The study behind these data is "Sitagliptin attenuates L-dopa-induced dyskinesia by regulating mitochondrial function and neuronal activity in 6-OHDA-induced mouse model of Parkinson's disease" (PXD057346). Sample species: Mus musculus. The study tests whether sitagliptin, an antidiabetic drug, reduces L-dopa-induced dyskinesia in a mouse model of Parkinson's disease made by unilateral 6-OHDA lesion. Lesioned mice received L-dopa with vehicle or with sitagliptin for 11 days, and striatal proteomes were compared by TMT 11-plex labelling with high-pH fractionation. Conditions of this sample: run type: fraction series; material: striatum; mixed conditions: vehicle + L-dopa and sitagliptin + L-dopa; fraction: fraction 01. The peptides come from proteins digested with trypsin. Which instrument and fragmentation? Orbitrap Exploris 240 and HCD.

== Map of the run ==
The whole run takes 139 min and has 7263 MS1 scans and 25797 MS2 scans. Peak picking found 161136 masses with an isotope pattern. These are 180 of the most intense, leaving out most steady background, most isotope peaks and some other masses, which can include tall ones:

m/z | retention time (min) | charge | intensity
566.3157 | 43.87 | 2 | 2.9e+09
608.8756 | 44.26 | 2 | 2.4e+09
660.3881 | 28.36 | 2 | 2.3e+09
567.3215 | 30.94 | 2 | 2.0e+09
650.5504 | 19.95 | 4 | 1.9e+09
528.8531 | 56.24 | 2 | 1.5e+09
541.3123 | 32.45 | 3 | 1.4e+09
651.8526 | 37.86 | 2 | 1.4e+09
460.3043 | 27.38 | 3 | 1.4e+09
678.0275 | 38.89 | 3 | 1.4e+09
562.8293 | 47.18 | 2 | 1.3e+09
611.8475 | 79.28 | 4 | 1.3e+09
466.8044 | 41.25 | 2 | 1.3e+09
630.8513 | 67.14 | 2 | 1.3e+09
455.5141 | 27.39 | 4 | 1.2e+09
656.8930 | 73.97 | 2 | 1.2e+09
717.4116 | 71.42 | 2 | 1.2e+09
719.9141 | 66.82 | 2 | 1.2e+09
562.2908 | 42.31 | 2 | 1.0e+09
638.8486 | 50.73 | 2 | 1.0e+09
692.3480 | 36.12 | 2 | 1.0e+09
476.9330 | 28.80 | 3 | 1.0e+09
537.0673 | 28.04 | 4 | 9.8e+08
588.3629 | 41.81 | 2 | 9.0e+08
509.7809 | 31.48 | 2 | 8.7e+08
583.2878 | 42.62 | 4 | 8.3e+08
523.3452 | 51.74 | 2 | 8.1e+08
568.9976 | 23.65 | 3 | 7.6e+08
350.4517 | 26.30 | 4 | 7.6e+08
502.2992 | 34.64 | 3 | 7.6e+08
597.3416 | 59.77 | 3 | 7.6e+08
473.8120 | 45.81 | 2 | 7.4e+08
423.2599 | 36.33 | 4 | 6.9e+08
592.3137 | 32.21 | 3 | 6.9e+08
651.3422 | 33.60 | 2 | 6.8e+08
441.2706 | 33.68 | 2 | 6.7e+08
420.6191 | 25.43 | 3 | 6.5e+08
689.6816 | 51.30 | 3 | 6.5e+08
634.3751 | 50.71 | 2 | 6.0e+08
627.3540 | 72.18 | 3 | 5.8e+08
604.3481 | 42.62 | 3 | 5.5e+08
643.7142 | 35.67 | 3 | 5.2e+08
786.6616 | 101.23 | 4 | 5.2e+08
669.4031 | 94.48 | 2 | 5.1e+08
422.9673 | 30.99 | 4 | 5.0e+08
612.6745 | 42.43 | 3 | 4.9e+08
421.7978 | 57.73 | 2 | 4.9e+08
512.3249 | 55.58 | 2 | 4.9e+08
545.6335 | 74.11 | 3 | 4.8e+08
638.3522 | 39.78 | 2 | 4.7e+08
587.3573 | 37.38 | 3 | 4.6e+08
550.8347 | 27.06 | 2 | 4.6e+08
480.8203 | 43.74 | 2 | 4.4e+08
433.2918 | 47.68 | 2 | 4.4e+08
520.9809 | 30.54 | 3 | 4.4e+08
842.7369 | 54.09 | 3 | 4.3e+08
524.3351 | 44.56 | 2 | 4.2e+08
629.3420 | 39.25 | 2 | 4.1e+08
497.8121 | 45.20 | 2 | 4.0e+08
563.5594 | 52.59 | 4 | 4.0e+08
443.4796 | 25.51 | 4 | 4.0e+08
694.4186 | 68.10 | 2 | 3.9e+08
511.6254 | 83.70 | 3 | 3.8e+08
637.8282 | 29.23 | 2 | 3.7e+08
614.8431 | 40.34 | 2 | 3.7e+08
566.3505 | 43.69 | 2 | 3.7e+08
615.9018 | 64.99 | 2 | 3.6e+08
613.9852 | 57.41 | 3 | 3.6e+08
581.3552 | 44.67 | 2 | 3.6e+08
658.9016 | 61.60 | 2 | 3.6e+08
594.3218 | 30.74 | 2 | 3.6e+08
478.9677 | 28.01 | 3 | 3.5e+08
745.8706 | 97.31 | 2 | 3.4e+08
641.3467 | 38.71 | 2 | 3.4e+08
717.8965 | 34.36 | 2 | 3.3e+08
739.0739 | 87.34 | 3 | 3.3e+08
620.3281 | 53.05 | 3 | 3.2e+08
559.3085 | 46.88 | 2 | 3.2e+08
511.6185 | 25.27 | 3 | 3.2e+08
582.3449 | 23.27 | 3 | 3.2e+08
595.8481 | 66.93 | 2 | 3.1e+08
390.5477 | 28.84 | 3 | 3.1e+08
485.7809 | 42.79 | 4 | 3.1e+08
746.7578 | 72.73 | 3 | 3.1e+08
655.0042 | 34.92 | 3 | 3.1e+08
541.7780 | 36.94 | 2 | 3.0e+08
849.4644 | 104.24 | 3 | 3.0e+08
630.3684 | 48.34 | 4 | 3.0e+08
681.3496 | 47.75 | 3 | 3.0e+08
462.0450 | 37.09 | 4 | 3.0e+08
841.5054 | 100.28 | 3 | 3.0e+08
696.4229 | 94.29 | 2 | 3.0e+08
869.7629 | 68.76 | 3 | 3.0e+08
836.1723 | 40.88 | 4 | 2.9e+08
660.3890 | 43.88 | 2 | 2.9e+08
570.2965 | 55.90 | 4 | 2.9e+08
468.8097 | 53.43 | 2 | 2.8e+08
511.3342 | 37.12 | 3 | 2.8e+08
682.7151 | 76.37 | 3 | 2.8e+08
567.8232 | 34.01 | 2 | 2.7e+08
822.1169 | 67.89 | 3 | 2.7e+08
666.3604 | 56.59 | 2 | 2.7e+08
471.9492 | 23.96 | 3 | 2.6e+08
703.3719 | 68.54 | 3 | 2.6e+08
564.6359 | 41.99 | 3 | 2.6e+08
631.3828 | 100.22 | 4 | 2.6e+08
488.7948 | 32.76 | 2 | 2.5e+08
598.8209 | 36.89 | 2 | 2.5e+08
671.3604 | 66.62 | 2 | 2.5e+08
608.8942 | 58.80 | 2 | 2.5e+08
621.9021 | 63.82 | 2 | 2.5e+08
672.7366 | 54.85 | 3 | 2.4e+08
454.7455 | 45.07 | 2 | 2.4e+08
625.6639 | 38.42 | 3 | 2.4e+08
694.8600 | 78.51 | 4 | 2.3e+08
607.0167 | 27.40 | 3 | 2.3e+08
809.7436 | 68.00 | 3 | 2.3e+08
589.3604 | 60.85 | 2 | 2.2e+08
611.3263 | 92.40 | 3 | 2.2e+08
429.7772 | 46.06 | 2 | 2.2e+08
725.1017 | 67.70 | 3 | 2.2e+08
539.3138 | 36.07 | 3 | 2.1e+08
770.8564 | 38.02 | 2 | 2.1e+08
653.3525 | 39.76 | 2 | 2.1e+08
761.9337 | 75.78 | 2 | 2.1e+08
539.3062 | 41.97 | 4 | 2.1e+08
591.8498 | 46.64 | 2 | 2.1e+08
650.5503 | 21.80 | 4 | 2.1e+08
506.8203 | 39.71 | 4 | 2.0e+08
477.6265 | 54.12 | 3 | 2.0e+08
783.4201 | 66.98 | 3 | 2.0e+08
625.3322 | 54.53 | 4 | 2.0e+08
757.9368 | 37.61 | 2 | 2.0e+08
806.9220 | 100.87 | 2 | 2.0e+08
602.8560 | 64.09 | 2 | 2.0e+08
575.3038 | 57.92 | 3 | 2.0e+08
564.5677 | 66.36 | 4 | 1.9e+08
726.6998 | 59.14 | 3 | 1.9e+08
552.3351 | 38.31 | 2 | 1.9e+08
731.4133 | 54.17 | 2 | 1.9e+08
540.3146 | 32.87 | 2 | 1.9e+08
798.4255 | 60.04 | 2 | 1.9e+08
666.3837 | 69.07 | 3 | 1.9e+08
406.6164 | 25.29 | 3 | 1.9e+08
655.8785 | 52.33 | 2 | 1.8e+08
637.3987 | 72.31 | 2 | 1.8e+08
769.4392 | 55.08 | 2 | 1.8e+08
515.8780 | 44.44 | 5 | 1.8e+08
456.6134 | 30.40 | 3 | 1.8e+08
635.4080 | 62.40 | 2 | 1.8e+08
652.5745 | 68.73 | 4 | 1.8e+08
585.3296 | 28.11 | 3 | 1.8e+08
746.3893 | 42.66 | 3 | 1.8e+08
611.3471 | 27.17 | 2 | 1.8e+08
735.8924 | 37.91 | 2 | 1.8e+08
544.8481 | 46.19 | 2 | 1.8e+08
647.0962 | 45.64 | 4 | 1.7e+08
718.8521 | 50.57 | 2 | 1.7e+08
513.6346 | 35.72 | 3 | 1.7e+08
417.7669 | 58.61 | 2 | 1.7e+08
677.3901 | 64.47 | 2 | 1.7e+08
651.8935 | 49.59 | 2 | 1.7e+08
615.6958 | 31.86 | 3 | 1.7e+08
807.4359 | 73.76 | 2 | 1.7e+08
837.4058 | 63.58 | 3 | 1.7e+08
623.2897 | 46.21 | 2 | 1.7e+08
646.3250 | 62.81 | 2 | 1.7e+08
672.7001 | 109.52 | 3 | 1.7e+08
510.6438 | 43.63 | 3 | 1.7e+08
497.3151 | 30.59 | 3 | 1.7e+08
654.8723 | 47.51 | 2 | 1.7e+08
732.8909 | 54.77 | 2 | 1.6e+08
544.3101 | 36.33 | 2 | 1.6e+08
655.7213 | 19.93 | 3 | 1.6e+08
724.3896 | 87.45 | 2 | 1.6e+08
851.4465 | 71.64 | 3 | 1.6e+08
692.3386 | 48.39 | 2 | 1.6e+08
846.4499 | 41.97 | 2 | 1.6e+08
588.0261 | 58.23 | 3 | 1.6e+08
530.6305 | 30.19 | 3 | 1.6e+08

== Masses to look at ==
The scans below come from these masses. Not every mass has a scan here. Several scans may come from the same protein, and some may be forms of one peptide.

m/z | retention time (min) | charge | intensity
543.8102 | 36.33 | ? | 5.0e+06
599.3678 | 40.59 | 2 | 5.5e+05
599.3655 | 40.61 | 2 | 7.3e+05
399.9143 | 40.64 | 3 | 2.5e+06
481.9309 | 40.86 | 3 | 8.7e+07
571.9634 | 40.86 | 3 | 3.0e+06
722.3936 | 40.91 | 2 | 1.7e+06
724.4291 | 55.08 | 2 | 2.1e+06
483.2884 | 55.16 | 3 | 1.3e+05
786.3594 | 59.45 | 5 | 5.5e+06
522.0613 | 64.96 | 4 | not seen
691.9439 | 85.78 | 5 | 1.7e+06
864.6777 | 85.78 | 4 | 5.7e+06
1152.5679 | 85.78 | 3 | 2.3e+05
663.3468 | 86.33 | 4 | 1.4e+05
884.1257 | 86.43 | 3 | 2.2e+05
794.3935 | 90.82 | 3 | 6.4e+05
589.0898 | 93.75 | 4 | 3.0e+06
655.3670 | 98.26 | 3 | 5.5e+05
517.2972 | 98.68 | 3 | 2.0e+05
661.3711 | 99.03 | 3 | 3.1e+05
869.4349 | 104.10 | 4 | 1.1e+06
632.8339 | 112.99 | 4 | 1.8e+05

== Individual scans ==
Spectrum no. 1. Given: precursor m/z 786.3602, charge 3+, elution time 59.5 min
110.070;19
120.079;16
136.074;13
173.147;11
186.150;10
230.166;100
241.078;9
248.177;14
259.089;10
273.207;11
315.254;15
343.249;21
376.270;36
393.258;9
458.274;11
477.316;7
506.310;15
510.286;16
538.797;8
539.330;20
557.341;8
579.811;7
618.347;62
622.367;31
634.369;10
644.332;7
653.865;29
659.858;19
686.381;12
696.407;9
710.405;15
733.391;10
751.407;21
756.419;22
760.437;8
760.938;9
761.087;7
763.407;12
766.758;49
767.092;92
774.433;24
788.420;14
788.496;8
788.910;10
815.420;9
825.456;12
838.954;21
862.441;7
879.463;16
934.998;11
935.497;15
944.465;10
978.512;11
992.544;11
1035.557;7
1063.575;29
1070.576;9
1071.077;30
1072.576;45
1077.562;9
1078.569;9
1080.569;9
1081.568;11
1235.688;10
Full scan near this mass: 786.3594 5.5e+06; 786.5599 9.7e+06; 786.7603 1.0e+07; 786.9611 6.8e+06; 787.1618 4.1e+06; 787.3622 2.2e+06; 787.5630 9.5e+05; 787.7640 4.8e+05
Assignments: nothing assigned
Assignment: none found

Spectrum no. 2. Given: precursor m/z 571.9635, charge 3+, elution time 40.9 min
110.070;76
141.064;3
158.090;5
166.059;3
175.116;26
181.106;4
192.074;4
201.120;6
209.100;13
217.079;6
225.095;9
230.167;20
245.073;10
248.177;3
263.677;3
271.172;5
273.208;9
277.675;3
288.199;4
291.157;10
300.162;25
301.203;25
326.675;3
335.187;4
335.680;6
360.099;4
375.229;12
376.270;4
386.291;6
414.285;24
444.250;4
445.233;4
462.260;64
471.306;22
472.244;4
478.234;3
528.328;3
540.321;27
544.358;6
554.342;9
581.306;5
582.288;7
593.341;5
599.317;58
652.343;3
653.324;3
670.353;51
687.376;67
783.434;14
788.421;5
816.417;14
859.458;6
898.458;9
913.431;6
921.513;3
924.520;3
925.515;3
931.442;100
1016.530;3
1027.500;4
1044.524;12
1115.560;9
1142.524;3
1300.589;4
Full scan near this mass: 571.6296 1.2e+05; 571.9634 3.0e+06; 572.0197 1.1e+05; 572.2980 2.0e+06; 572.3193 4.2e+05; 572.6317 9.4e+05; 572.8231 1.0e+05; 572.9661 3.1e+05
Assignments:
- 931.44: b(7)
- 110.07: H immonium
- 687.38: b(5)
- 462.26: y(4)
- 599.32: y(5)
- 670.35: y(6)
- 175.12: y(1)
- 301.20: b(1)
- 300.16: y(5)++
- 414.29: b(2)
- 471.31: b(3)
- 230.17: whole tag
- 816.42: b(6)
- 783.43: y(7)
- 209.10: int(AH)
- 375.23: y(3)
- 1044.52: b(8)
- 291.16: y(5)-H2O++
- 245.07: int(DE)
- 898.46: y(8)
- 1115.56: b(9)
- 225.10: int(HS)
- 273.21: a(1)
- 554.34: b(4)-H2O
- 582.29: y(5)-NH3
- 386.29: a(2)
- 217.08: int(TD)
- 913.43: b(7)-H2O
- 201.12: int(SI)
- 335.68: y(6)++
- 271.17: y(2)-NH3
- 581.31: y(5)-H2O
- 158.09: y(1)-NH3
- 788.42: a(6)
- 1027.50: y(9)
- 181.11: int(AH-CO)
- 444.25: y(4)-H2O
- 360.10: int(DED)
- 1300.59: y(12)
- 445.23: y(4)-NH3
- 288.20: y(2)
- 652.34: y(6)-H2O
- 1016.53: a(8)
- 653.32: y(6)-NH3
- 326.68: y(6)-H2O++
- 1142.52: y(10)
Assignment: [TMT6plex]-AIGTDEDLAHSSIR
Estimated probability: 99%
Source protein: Cysteine desulfurase (Nfs1, Q9Z1J3)

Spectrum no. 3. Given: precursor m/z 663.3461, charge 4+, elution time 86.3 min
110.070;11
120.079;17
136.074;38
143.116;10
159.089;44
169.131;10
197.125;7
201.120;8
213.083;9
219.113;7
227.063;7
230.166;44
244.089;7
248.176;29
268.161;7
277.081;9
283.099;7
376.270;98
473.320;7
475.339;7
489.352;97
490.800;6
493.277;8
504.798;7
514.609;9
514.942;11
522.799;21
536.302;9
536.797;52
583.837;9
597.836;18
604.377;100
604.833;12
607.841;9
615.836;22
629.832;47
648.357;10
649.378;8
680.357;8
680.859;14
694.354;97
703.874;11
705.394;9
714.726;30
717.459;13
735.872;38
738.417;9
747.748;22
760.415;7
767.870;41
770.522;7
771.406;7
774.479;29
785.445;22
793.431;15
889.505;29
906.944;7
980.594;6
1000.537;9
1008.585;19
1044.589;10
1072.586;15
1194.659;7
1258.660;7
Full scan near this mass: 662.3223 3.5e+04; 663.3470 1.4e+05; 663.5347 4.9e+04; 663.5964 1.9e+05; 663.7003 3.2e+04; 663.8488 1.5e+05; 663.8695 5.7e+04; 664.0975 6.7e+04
Assignments:
- 604.38: y(3)
- 376.27: y(1)
- 489.35: y(2)
- 694.35: b(9)++
- 536.80: b(7)++
- 629.83: b(8)++
- 230.17: whole tag
- 159.09: W immonium
- 767.87: b(10)++
- 889.51: y(6)
- 774.48: y(5)
- 1008.59: b(7)-CH4SO
- 1072.59: b(7)
- 717.46: y(4)
- 1044.59: a(7)
- 277.08: int(EM[Oxidation])
- 1000.54: y(7)-NH3
- 1194.66: b(8)-CH4SO
- 244.09: int(QD)
- 1258.66: b(8)
Assignment: [TMT6plex]-LREM[Oxidation]SPLWEM[Oxidation]VQDGIDLK[TMT6plex]
Estimated probability: 99%
Source protein: Cysteine desulfurase (Nfs1, Q9Z1J3)

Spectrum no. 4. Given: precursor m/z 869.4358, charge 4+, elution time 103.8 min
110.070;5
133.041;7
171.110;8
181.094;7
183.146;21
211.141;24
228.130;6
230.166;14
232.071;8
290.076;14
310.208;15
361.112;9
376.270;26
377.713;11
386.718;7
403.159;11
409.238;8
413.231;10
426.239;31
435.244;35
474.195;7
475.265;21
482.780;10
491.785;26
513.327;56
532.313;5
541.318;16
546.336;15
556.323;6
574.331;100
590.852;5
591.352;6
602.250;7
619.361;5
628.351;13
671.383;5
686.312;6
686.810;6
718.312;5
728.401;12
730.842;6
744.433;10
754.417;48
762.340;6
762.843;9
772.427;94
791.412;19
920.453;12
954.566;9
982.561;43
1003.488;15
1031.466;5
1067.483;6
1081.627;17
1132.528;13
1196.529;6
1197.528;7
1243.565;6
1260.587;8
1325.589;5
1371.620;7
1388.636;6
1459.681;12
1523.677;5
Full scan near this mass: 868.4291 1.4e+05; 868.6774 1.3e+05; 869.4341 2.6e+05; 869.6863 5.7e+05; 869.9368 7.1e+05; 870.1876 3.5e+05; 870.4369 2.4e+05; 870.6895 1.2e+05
Assignments:
- 574.33: b(4)
- 772.43: b(6)
- 513.33: y(2)
- 754.42: b(6)-H2O
- 982.56: b(8)
- 376.27: y(1)
- 211.14: int(PL)
- 183.15: int(PL-CO)
- 475.27: b(3)
- 791.41: y(4)
- 1081.63: b(9)
- 310.21: int(PLV)
- 1003.49: y(6)-CH4SO
- 546.34: a(4)
- 230.17: whole tag
- 290.08: int(C[Carbamidomethyl]E)
- 628.35: y(3)
- 1132.53: y(7)-CH4SO
- 920.45: y(5)
- 1459.68: y(10)-CH4SO
- 403.16: int(C[Carbamidomethyl]EL)
- 744.43: a(6)
- 762.84: y(10)++ iso1
- 954.57: a(8)
- 361.11: int(AC[Carbamidomethyl]E)
- 1260.59: y(8)-CH4SO
- 409.24: int(PTPL)
- 171.11: int(GL)
- 232.07: int(AC[Carbamidomethyl])
- 133.04: C(cam) immonium
- 1197.53: y(7) iso1
- 474.20: int(AC[Carbamidomethyl]EL)
- 762.34: y(10)++
- 556.32: b(4)-H2O
- 1196.53: y(7)
- 1388.64: y(9)-CH4SO
- 1067.48: y(6)
- 228.13: int(GLG)
- 1523.68: y(10)
- 110.07: H immonium
- 718.31: y(9)-NH3++
- 671.38: b(5)
Assignment: [TMT6plex]-SGTVPTPLVVGLGAAC[Carbamidomethyl]ELAQQEM[Oxidation]EYDHK[TMT6plex]
Estimated probability: 99%
Source protein: Cysteine desulfurase (Nfs1, Q9Z1J3)

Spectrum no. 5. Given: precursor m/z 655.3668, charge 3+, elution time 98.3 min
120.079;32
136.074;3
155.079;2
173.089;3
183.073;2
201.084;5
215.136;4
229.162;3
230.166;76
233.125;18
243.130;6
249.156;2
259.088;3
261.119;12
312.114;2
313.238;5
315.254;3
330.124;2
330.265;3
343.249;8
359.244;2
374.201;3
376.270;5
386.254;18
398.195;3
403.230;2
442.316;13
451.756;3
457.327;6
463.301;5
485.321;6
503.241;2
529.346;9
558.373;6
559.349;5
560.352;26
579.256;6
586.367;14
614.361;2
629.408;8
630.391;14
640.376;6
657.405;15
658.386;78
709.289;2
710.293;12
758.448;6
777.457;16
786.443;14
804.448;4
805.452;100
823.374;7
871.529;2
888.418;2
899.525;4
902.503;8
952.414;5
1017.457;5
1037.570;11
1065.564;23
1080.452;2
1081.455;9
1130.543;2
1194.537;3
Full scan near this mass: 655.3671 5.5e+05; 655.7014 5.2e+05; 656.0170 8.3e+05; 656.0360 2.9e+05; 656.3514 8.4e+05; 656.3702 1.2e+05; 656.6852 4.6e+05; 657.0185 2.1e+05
Assignments:
- 805.45: b(5)
- 658.39: b(4)
- 230.17: whole tag
- 120.08: F immonium
- 1065.56: b(7)
- 233.13: int(PY-CO)
- 777.46: a(5)
- 657.41: y(4)
- 586.37: y(3)
- 786.44: y(5)
- 630.39: a(4)
- 442.32: b(2)
- 261.12: int(PY)
- 1037.57: a(7)
- 529.35: b(3)
- 902.50: b(6)
- 343.25: b(1)
- 640.38: b(4)-H2O
- 243.13: int(IE)
- 457.33: y(2)-H2O
- 376.27: y(1)
- 201.08: int(EA)
- 899.53: y(6)
- 215.14: int(IE-CO)
- 173.09: int(EA-CO)
- 315.25: a(1)
- 136.07: Y immonium
- 374.20: int(PYI)
- 359.24: y(1)-NH3
- 503.24: int(PYIE)
- 155.08: int(AE[Dehydrated]-CO)
- 312.11: int(EAE[Dehydrated])
- 183.07: int(AE[Dehydrated])
Assignment: [TMT6plex]-LVSEFPYIEAE[Dehydrated]VK[TMT6plex]
Estimated probability: 55%
Source protein: Glycerol-3-phosphate dehydrogenase, mitochondrial (Gpd2, Q64521), if the peptide is right

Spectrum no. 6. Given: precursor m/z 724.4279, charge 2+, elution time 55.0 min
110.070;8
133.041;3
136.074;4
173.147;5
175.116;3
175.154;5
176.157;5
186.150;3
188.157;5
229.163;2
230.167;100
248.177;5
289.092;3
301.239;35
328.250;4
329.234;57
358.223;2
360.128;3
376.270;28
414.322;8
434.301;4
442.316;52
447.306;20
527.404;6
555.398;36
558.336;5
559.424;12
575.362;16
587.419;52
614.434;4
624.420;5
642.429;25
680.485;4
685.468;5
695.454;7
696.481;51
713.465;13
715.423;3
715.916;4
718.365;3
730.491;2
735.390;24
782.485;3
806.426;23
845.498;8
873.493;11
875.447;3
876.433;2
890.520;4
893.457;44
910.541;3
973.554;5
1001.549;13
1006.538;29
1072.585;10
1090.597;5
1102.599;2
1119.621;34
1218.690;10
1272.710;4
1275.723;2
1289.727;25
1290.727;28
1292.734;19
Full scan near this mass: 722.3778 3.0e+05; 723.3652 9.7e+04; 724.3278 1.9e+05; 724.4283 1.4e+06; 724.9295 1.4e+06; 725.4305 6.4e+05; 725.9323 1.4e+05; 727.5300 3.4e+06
Assignments:
- 230.17: whole tag
- 329.23: b(1)
- 442.32: b(2)
- 893.46: y(6)
- 555.40: b(3)
- 301.24: a(1)
- 1119.62: y(8)
- 1006.54: y(7)
- 376.27: y(1)
- 642.43: b(4)
- 735.39: y(4)
- 806.43: y(5)
- 447.31: y(2)
- 575.36: y(3)
- 1001.55: b(7)
- 713.47: b(5)
- 873.49: b(6)
- 1072.59: b(8)
- 845.50: a(6)
- 414.32: a(2)
- 695.45: b(5)-H2O
- 527.40: a(3)
- 973.55: a(7)
- 558.34: y(3)-NH3
- 624.42: b(4)-H2O
- 685.47: a(5)
- 614.43: a(4)
- 715.92: precursor-NH3++
- 133.04: C(cam) immonium
- 360.13: int(AC[Carbamidomethyl]Q)
- 715.42: precursor-H2O++
- 875.45: y(6)-H2O
- 289.09: int(C[Carbamidomethyl]Q)
- 718.37: y(4)-NH3
- 876.43: y(6)-NH3
- 1102.60: y(8)-NH3
Assignment: [TMT6plex]-VLLSAC[Carbamidomethyl]QAK[TMT6plex]
Estimated probability: 99%
Source protein: Ankyrin repeat domain-containing protein 34B (Ankrd34b, Q3UUF8)

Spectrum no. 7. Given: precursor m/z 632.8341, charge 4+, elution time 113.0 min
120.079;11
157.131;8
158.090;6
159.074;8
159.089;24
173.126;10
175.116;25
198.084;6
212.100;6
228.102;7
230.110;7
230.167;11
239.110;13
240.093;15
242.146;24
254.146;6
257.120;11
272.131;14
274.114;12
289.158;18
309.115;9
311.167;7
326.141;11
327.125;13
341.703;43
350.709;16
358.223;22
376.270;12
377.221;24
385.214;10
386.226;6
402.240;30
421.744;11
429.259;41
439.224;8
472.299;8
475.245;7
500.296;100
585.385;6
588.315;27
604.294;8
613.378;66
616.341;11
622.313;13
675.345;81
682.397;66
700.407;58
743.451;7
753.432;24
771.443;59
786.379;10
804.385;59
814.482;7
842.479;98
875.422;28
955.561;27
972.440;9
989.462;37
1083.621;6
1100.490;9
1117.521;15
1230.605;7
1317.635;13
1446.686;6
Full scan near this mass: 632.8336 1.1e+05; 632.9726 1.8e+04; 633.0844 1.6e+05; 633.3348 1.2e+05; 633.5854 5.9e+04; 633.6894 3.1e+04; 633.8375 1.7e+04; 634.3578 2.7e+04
Assignments:
- 500.30: b(3)
- 842.48: b(7)
- 675.35: y(5)
- 613.38: b(4)
- 682.40: b(5)-H2O
- 804.39: y(6)
- 771.44: b(6)
- 700.41: b(5)
- 429.26: b(2)
- 989.46: y(8)
- 402.24: y(3)
- 875.42: y(7)
- 955.56: b(8)
- 588.32: y(4)
- 175.12: y(1)
- 159.09: W immonium
- 753.43: b(6)-H2O
- 242.15: int(LQ)
- 358.22: b(1)
- 289.16: y(2)
- 1117.52: y(9)
- 272.13: y(2)-NH3
- 1317.64: y(11)
- 274.11: int(SW)
- 257.12: int(QQ)
- 230.17: whole tag
- 786.38: y(6)-H2O
- 385.21: y(3)-NH3
- 972.44: y(8)-NH3
- 1100.49: y(9)-NH3
- 159.07: int(SA)
- 472.30: a(3)
- 814.48: a(7)
- 1230.61: y(10)
- 230.11: int(SAA)
- 743.45: a(6)
- 1083.62: b(9)
- 212.10: int(SAA-H2O)
- 585.39: a(4)
- 158.09: y(1)-NH3
Assignment: [TMT6plex]-QAALSAALQQSLQNAESWINR
Estimated probability: 99%
Source protein: Disco-interacting protein 2 homolog B (Dip2b, Q3UH60)

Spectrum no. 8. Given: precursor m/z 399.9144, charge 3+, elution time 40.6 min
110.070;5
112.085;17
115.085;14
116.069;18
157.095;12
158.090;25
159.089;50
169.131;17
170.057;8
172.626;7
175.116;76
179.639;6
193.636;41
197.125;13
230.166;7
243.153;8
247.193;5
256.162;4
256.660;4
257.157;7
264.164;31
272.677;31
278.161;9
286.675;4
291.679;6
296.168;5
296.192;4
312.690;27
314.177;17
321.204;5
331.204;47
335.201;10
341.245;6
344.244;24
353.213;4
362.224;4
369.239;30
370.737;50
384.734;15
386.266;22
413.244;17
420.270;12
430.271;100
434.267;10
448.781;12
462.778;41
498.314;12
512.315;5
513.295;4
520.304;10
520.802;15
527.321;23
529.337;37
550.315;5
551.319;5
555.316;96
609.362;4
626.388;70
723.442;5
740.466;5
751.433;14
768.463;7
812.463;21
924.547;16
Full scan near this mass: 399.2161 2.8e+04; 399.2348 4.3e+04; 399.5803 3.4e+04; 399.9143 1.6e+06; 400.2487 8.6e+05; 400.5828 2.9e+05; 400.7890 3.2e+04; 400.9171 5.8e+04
Assignments:
- 430.27: y(4)
- 555.32: b(2)-NH3
- 175.12: y(1)
- 626.39: y(6)
- 159.09: W immonium
- 331.20: y(3)
- 193.64: b(1)++
- 462.78: b(6)++
- 529.34: y(5)
- 158.09: y(1)-NH3
- 386.27: b(1)
- 812.46: y(7)
- 169.13: int(PV-CO)
- 112.09: R-NH3 immonium
- 413.24: y(4)-NH3
- 314.18: y(3)-NH3
- 924.55: b(6)
- 384.73: b(4)++
- 751.43: b(4)-NH3
- 197.13: int(PV)
- 157.10: int(VG)
- 434.27: b(5)++
- 335.20: b(3)++
- 278.16: b(2)-NH3++
- 230.17: whole tag
- 768.46: b(4)
- 257.16: y(2)-NH3
- 512.32: b(7)++
- 740.47: a(4)
- 286.68: b(2)++
- 353.21: int(PVVG)
- 296.19: int(PVV)
- 609.36: y(6)-NH3
- 256.16: int(VVG)
- 256.66: y(5)-NH3++
Assignment: [TMT6plex]-RWPVVGVR
Estimated probability: 99%
Source protein: Glycerol-3-phosphate dehydrogenase, mitochondrial (Gpd2, Q64521)

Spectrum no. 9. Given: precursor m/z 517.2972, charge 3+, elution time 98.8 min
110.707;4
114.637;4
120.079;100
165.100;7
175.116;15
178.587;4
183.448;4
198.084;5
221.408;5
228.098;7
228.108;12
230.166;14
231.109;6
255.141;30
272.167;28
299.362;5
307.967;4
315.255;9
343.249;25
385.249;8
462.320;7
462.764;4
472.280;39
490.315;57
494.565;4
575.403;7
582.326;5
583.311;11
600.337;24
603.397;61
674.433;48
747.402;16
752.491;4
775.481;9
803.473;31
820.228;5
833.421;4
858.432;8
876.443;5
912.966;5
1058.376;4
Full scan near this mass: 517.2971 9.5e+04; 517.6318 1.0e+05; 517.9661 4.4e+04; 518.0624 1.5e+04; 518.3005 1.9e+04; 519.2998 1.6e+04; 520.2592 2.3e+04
Assignments:
- 120.08: F immonium
- 603.40: b(3)
- 490.32: b(2)
- 674.43: b(4)
- 472.28: y(4)
- 803.47: b(5)
- 255.14: y(2)-NH3
- 272.17: y(2)
- 343.25: b(1)
- 600.34: y(5)
- 747.40: y(6)
- 175.12: y(1)
- 230.17: whole tag
- 583.31: y(5)-NH3
- 315.26: a(1)
- 775.48: a(5)
- 858.43: y(7)-H2O
- 385.25: y(3)
- 575.40: a(3)
- 462.32: a(2)
- 582.33: y(5)-H2O
- 876.44: y(7)
Assignment: [TMT6plex]-LFLAEFQSIPR
Estimated probability: 99%
Source protein: Receptor-type tyrosine-protein phosphatase C (Ptprc, P06800)

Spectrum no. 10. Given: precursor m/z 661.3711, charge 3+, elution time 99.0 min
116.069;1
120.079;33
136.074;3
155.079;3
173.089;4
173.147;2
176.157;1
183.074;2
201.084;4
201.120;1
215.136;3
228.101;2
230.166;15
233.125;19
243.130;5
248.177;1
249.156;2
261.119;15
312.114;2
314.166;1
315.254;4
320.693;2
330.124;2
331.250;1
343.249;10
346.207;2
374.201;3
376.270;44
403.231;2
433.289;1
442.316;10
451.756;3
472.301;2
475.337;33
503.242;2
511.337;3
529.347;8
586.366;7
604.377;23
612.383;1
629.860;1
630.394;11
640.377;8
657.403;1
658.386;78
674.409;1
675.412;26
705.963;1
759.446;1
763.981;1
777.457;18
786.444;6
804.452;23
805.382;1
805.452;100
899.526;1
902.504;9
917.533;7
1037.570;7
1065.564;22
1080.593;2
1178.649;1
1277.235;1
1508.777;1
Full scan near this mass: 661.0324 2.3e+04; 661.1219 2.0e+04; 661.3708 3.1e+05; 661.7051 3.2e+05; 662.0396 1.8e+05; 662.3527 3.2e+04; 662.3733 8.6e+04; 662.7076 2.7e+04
Assignments:
- 805.45: b(5)
- 658.39: b(4)
- 376.27: y(1)
- 120.08: F immonium
- 475.34: y(2)
- 675.41: y(4)
- 604.38: y(3)
- 804.45: y(5)
- 1065.56: b(7)
- 233.13: int(PY-CO)
- 777.46: a(5)
- 230.17: whole tag
- 261.12: int(PY)
- 630.39: a(4)
- 442.32: b(2)
- 343.25: b(1)
- 902.50: b(6)
- 529.35: b(3)
- 640.38: b(4)-H2O
- 586.37: y(3)-H2O
- 917.53: y(6)
- 1037.57: a(7)
- 786.44: y(5)-H2O
- 243.13: int(IE)
- 201.08: int(EA)
- 173.09: int(EA-CO)
- 315.25: a(1)
- 215.14: int(IE-CO)
- 136.07: Y immonium
- 511.34: b(3)-H2O
- 374.20: int(PYI)
- 503.24: int(PYIE)
- 183.07: int(EA-H2O)
- 1080.59: y(7)
- 312.11: int(EAE-H2O)
- 330.12: int(EAE)
- 1178.65: b(8)
- 314.17: int(IEA)
- 899.53: y(6)-H2O
- 657.40: y(4)-H2O
Assignment: [TMT6plex]-LVSEFPYIEAEVK[TMT6plex]
Estimated probability: 99%
Source protein: Glycerol-3-phosphate dehydrogenase, mitochondrial (Gpd2, Q64521)

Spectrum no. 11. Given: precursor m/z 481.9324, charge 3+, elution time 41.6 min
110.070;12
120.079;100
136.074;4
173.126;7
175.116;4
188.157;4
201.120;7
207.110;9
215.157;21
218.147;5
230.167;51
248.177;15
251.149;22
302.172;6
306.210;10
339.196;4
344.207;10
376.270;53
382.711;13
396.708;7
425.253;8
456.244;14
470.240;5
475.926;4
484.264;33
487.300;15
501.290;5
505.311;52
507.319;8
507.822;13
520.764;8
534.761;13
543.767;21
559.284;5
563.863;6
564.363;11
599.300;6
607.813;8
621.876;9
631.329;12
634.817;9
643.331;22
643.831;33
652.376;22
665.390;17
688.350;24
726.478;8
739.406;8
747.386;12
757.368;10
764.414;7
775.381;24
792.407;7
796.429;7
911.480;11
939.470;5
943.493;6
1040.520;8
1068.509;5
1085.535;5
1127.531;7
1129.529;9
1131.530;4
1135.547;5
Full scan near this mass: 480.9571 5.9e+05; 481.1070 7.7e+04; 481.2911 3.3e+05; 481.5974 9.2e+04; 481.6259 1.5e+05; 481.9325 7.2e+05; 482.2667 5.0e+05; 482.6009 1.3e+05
Assignments:
- 120.08: F immonium
- 376.27: y(1)
- 505.31: y(2)
- 230.17: whole tag
- 484.26: b(2)-NH3
- 688.35: b(4)-NH3
- 775.38: b(5)-NH3
- 251.15: b(2)++
- 652.38: y(3)
- 487.30: y(2)-H2O
- 534.76: b(7)++
- 631.33: b(3)-NH3
- 911.48: a(6)
- 1040.52: a(7)
- 739.41: y(4)
- 792.41: b(5)
- 396.71: b(5)++
- 796.43: y(5)
- 764.41: a(5)
- 943.49: y(6)
- 470.24: b(6)++
- 501.29: b(2)
- 939.47: b(6)
- 1068.51: b(7)
- 475.93: precursor-H2O+++
Assignment: [TMT6plex]-RDFGSFEK[TMT6plex]
Estimated probability: 99%
Source protein: Superoxide dismutase [Mn], mitochondrial (Sod2, P09671)

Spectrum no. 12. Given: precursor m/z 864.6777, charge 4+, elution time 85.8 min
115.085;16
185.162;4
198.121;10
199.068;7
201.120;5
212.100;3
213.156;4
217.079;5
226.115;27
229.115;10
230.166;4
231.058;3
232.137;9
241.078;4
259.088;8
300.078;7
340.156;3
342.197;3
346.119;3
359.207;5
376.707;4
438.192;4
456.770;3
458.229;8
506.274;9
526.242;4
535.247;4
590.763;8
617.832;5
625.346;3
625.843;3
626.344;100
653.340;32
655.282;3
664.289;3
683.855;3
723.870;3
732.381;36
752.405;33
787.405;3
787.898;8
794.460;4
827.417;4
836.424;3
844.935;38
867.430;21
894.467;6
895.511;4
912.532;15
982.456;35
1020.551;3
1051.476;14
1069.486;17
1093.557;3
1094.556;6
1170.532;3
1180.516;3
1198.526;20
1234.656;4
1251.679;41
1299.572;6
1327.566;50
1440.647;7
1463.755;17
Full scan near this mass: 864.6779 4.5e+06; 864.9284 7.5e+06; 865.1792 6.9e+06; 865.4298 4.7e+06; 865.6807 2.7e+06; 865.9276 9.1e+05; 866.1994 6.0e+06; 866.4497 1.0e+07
Assignments:
- 626.34: y(9)++
- 1327.57: b(9)
- 1251.68: y(9)
- 844.94: y(13)++
- 732.38: y(11)++
- 982.46: b(6)
- 752.41: b(4)
- 653.34: b(3)
- 226.12: int(PQ)
- 867.43: b(5)
- 1198.53: b(8)
- 1069.49: b(7)
- 1463.76: y(11)
- 912.53: y(6)
- 1051.48: b(7)-H2O
- 198.12: int(PQ-CO)
- 229.12: int(VE)
- 506.27: b(2)
- 232.14: y(2)
- 458.23: y(4)
- 787.90: y(12)-NH3++
- 259.09: int(EE)
- 1440.65: b(10)
- 199.07: int(SE-H2O)
- 1299.57: a(9)
- 894.47: y(14)++
- 201.12: int(VE-CO)
- 217.08: int(SE)
- 617.83: y(9)-NH3++
- 359.21: b(1)
- 438.19: int(PQPD)
- 230.17: whole tag
- 1234.66: y(9)-NH3
- 895.51: y(6)-NH3
- 185.16: int(IV-CO)
- 213.16: int(IV)
- 794.46: int(PNQPK[TMT6plex])
- 241.08: int(EE-H2O)
- 212.10: int(PN)
- 1180.52: b(8)-H2O
- 456.77: y(6)++
- 340.16: int(PNQ)
- 1170.53: a(8)
- 346.12: int(SEE)
- 342.20: int(EIV)
- 787.41: y(12)-H2O++
- 625.35: a(3)
- 836.42: y(13)-NH3++
- 683.86: y(10)++
- 723.87: y(11)-NH3++
- 231.06: int(DD)
Assignment: [TMT6plex]-EFFVDDSEEIVEVPQPDPNQPK[TMT6plex]PEGR
Estimated probability: 99%
Source protein: a variant or close relative of Disco-interacting protein 2 homolog B (Dip2b, Q3UH60)

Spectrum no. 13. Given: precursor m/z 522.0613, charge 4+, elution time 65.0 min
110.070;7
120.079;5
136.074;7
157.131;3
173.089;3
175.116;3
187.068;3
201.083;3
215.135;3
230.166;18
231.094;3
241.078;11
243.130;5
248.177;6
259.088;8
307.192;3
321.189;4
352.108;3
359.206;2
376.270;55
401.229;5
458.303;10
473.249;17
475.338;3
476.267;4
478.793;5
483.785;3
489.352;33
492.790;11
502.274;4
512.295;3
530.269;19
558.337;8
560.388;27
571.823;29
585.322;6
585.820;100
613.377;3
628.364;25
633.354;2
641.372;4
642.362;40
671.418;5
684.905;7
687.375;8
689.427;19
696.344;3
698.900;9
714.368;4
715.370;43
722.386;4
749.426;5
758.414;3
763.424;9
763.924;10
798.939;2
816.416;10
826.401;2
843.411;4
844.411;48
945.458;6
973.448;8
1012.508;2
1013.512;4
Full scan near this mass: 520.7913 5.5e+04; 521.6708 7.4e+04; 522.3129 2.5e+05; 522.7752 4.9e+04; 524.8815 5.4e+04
Assignments:
- 585.82: b(8)++
- 376.27: y(1)
- 642.36: b(9)++
- 489.35: y(2)
- 560.39: y(3)
- 530.27: b(4)
- 689.43: y(4)
- 230.17: whole tag
- 492.79: b(6)++
- 763.92: b(11)++ iso1
- 458.30: y(6)++
- 698.90: b(10)++
- 763.42: b(11)++
- 671.42: y(4)-H2O
- 401.23: b(3)
- 243.13: int(EL)
- 502.27: a(4)
- 641.37: int(GEPK[TMT6plex])
- 173.09: int(EA-CO)
- 187.07: int(GE)
- 512.30: b(7)-H2O++
- 483.79: b(6)-H2O++
- 215.14: int(EL-CO)
- 201.08: int(EA)
- 798.94: b(12)++
- 633.35: b(9)-H2O++
Assignment: [TMT6plex]-GGGEPK[TMT6plex]GELLEAIK[TMT6plex]
Estimated probability: 99%
Source protein: Superoxide dismutase [Mn], mitochondrial (Sod2, P09671)

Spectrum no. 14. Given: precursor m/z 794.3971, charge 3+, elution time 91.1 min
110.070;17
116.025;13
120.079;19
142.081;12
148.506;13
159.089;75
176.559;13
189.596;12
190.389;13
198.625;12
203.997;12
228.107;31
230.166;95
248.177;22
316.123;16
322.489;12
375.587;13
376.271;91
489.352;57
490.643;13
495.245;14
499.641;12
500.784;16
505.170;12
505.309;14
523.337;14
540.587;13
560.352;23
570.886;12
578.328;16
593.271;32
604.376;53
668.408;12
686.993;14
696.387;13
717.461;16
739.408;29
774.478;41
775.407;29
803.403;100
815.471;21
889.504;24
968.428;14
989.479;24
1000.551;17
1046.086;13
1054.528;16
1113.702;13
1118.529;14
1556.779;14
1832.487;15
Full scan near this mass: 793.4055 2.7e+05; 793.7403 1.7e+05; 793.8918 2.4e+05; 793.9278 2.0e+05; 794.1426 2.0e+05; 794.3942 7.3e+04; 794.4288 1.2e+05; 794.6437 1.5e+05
Relative to scan 3, the neutral mass is about 269.19 Da lighter. The peaks in common include scan 3's y(1), y(2), y(3), y(4), y(5) and y(6). Moved by the same mass: that scan's b(7) to 803.40 (b(5) here), b(8) to 989.48 (b(6) here).
Assignments:
- 803.40: b(5)
- 230.17: whole tag
- 376.27: y(1)
- 159.09: W immonium
- 489.35: y(2)
- 604.38: y(3)
- 774.48: y(5)
- 593.27: b(3)
- 739.41: b(5)-CH4SO
- 775.41: a(5)
- 989.48: b(6)
- 889.50: y(6)
- 1054.53: b(7)-CH4SO
- 717.46: y(4)
- 316.12: int(WE)
- 1118.53: b(7)
Assignment: [TMT6plex]-EM[Oxidation]SPLWEM[Oxidation]VQDGIDLK[TMT6plex]
Estimated probability: 99%
Source protein: Cysteine desulfurase (Nfs1, Q9Z1J3)

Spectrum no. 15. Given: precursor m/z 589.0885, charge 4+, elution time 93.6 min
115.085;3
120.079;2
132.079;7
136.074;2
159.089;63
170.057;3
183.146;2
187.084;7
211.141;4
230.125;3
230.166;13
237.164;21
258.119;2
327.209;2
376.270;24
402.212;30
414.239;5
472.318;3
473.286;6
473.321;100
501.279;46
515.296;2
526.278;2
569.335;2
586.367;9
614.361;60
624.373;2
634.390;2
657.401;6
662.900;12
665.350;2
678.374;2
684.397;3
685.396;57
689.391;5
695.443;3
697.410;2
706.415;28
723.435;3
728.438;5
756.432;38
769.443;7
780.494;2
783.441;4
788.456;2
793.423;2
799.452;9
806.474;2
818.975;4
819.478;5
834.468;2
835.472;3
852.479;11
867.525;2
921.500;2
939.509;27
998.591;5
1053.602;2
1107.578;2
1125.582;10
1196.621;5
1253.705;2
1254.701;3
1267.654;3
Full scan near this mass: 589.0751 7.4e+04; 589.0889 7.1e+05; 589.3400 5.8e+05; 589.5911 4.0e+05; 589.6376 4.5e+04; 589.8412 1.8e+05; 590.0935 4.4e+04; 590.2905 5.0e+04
Assignments:
- 473.32: y(2)
- 159.09: W immonium
- 614.36: b(4)
- 685.40: b(5)
- 501.28: b(3)
- 756.43: b(6)
- 402.21: b(2)
- 706.42: y(11)++
- 376.27: y(1)
- 237.16: y(2)++
- 230.17: whole tag
- 662.90: y(10)++
- 586.37: a(4)
- 799.45: y(12)++
- 473.29: a(3)
- 657.40: a(5)
- 998.59: y(7)
- 689.39: y(4)
- 728.44: a(6)
- 414.24: int(SGIR)
- 783.44: b(13)++
- 211.14: int(PL)
- 230.13: int(AW-CO)
- 183.15: int(PL-CO)
- 526.28: int(PLVTD)
- 697.41: y(11)-H2O++
- 678.37: b(11)++
- 788.46: y(5)
- 258.12: int(AW)
- 569.34: y(8)-NH3++
- 327.21: int(GIR)
- 634.39: y(9)++
Assignment: [TMT6plex]-GDVLAAWSGIRPLVTDPK[TMT6plex]
Estimated probability: 99%
Source protein: Glycerol-3-phosphate dehydrogenase, mitochondrial (Gpd2, Q64521)

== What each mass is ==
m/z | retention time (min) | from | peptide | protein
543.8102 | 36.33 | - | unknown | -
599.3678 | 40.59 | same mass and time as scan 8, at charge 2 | [TMT6plex]-RWPVVGVR | Gpd2
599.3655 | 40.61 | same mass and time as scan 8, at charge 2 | [TMT6plex]-RWPVVGVR | Gpd2
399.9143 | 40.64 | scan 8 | [TMT6plex]-RWPVVGVR | Gpd2
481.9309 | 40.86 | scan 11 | [TMT6plex]-RDFGSFEK[TMT6plex] | Sod2
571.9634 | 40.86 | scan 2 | [TMT6plex]-AIGTDEDLAHSSIR | Nfs1
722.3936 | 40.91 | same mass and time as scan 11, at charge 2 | [TMT6plex]-RDFGSFEK[TMT6plex] | Sod2
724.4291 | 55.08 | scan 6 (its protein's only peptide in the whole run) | [TMT6plex]-VLLSAC[Carbamidomethyl]QAK[TMT6plex] | Ankrd34b (rests on one peptide)
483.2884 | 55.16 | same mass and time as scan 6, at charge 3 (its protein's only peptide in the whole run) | [TMT6plex]-VLLSAC[Carbamidomethyl]QAK[TMT6plex] | Ankrd34b (rests on one peptide)
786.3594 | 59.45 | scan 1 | unknown | -
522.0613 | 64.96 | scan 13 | [TMT6plex]-GGGEPK[TMT6plex]GELLEAIK[TMT6plex] | Sod2
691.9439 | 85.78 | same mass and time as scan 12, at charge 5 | [TMT6plex]-EFFVDDSEEIVEVPQPDPNQPK[TMT6plex]PEGR | a variant or close relative of Dip2b
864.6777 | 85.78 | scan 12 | [TMT6plex]-EFFVDDSEEIVEVPQPDPNQPK[TMT6plex]PEGR | a variant or close relative of Dip2b
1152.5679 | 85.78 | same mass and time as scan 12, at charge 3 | [TMT6plex]-EFFVDDSEEIVEVPQPDPNQPK[TMT6plex]PEGR | a variant or close relative of Dip2b
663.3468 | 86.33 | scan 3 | [TMT6plex]-LREM[Oxidation]SPLWEM[Oxidation]VQDGIDLK[TMT6plex] | Nfs1
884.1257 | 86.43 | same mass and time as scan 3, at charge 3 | [TMT6plex]-LREM[Oxidation]SPLWEM[Oxidation]VQDGIDLK[TMT6plex] | Nfs1
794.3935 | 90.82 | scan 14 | [TMT6plex]-EM[Oxidation]SPLWEM[Oxidation]VQDGIDLK[TMT6plex] | Nfs1
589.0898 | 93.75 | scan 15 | [TMT6plex]-GDVLAAWSGIRPLVTDPK[TMT6plex] | Gpd2
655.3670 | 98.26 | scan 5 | [TMT6plex]-LVSEFPYIEAE[Dehydrated]VK[TMT6plex] (uncertain) | Gpd2, if the peptide is right
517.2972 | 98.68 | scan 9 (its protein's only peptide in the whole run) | [TMT6plex]-LFLAEFQSIPR | Ptprc (rests on one peptide)
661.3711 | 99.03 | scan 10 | [TMT6plex]-LVSEFPYIEAEVK[TMT6plex] | Gpd2
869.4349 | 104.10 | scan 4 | [TMT6plex]-SGTVPTPLVVGLGAAC[Carbamidomethyl]ELAQQEM[Oxidation]EYDHK[TMT6plex] | Nfs1
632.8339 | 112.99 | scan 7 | [TMT6plex]-QAALSAALQQSLQNAESWINR | Dip2b

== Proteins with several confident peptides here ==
- Scans 2, 3, 4 and 14: 4 peptides of Cysteine desulfurase (Nfs1, Q9Z1J3). These scans cover residues 295-322, 396-409 and 435-452 of its 459 residues.
- Scans 7 and 12: 2 peptides of Disco-interacting protein 2 homolog B (Dip2b, Q3UH60) or of its close relatives.
- Scans 8, 10 and 15: 3 peptides of Glycerol-3-phosphate dehydrogenase, mitochondrial (Gpd2, Q64521). These scans cover residues 392-409 and 518-538 of its 727 residues. Scan 5 may belong here too.
- Scans 11 and 13: 2 peptides of Superoxide dismutase [Mn], mitochondrial (Sod2, P09671). These scans cover residues 109-130 of its 222 residues.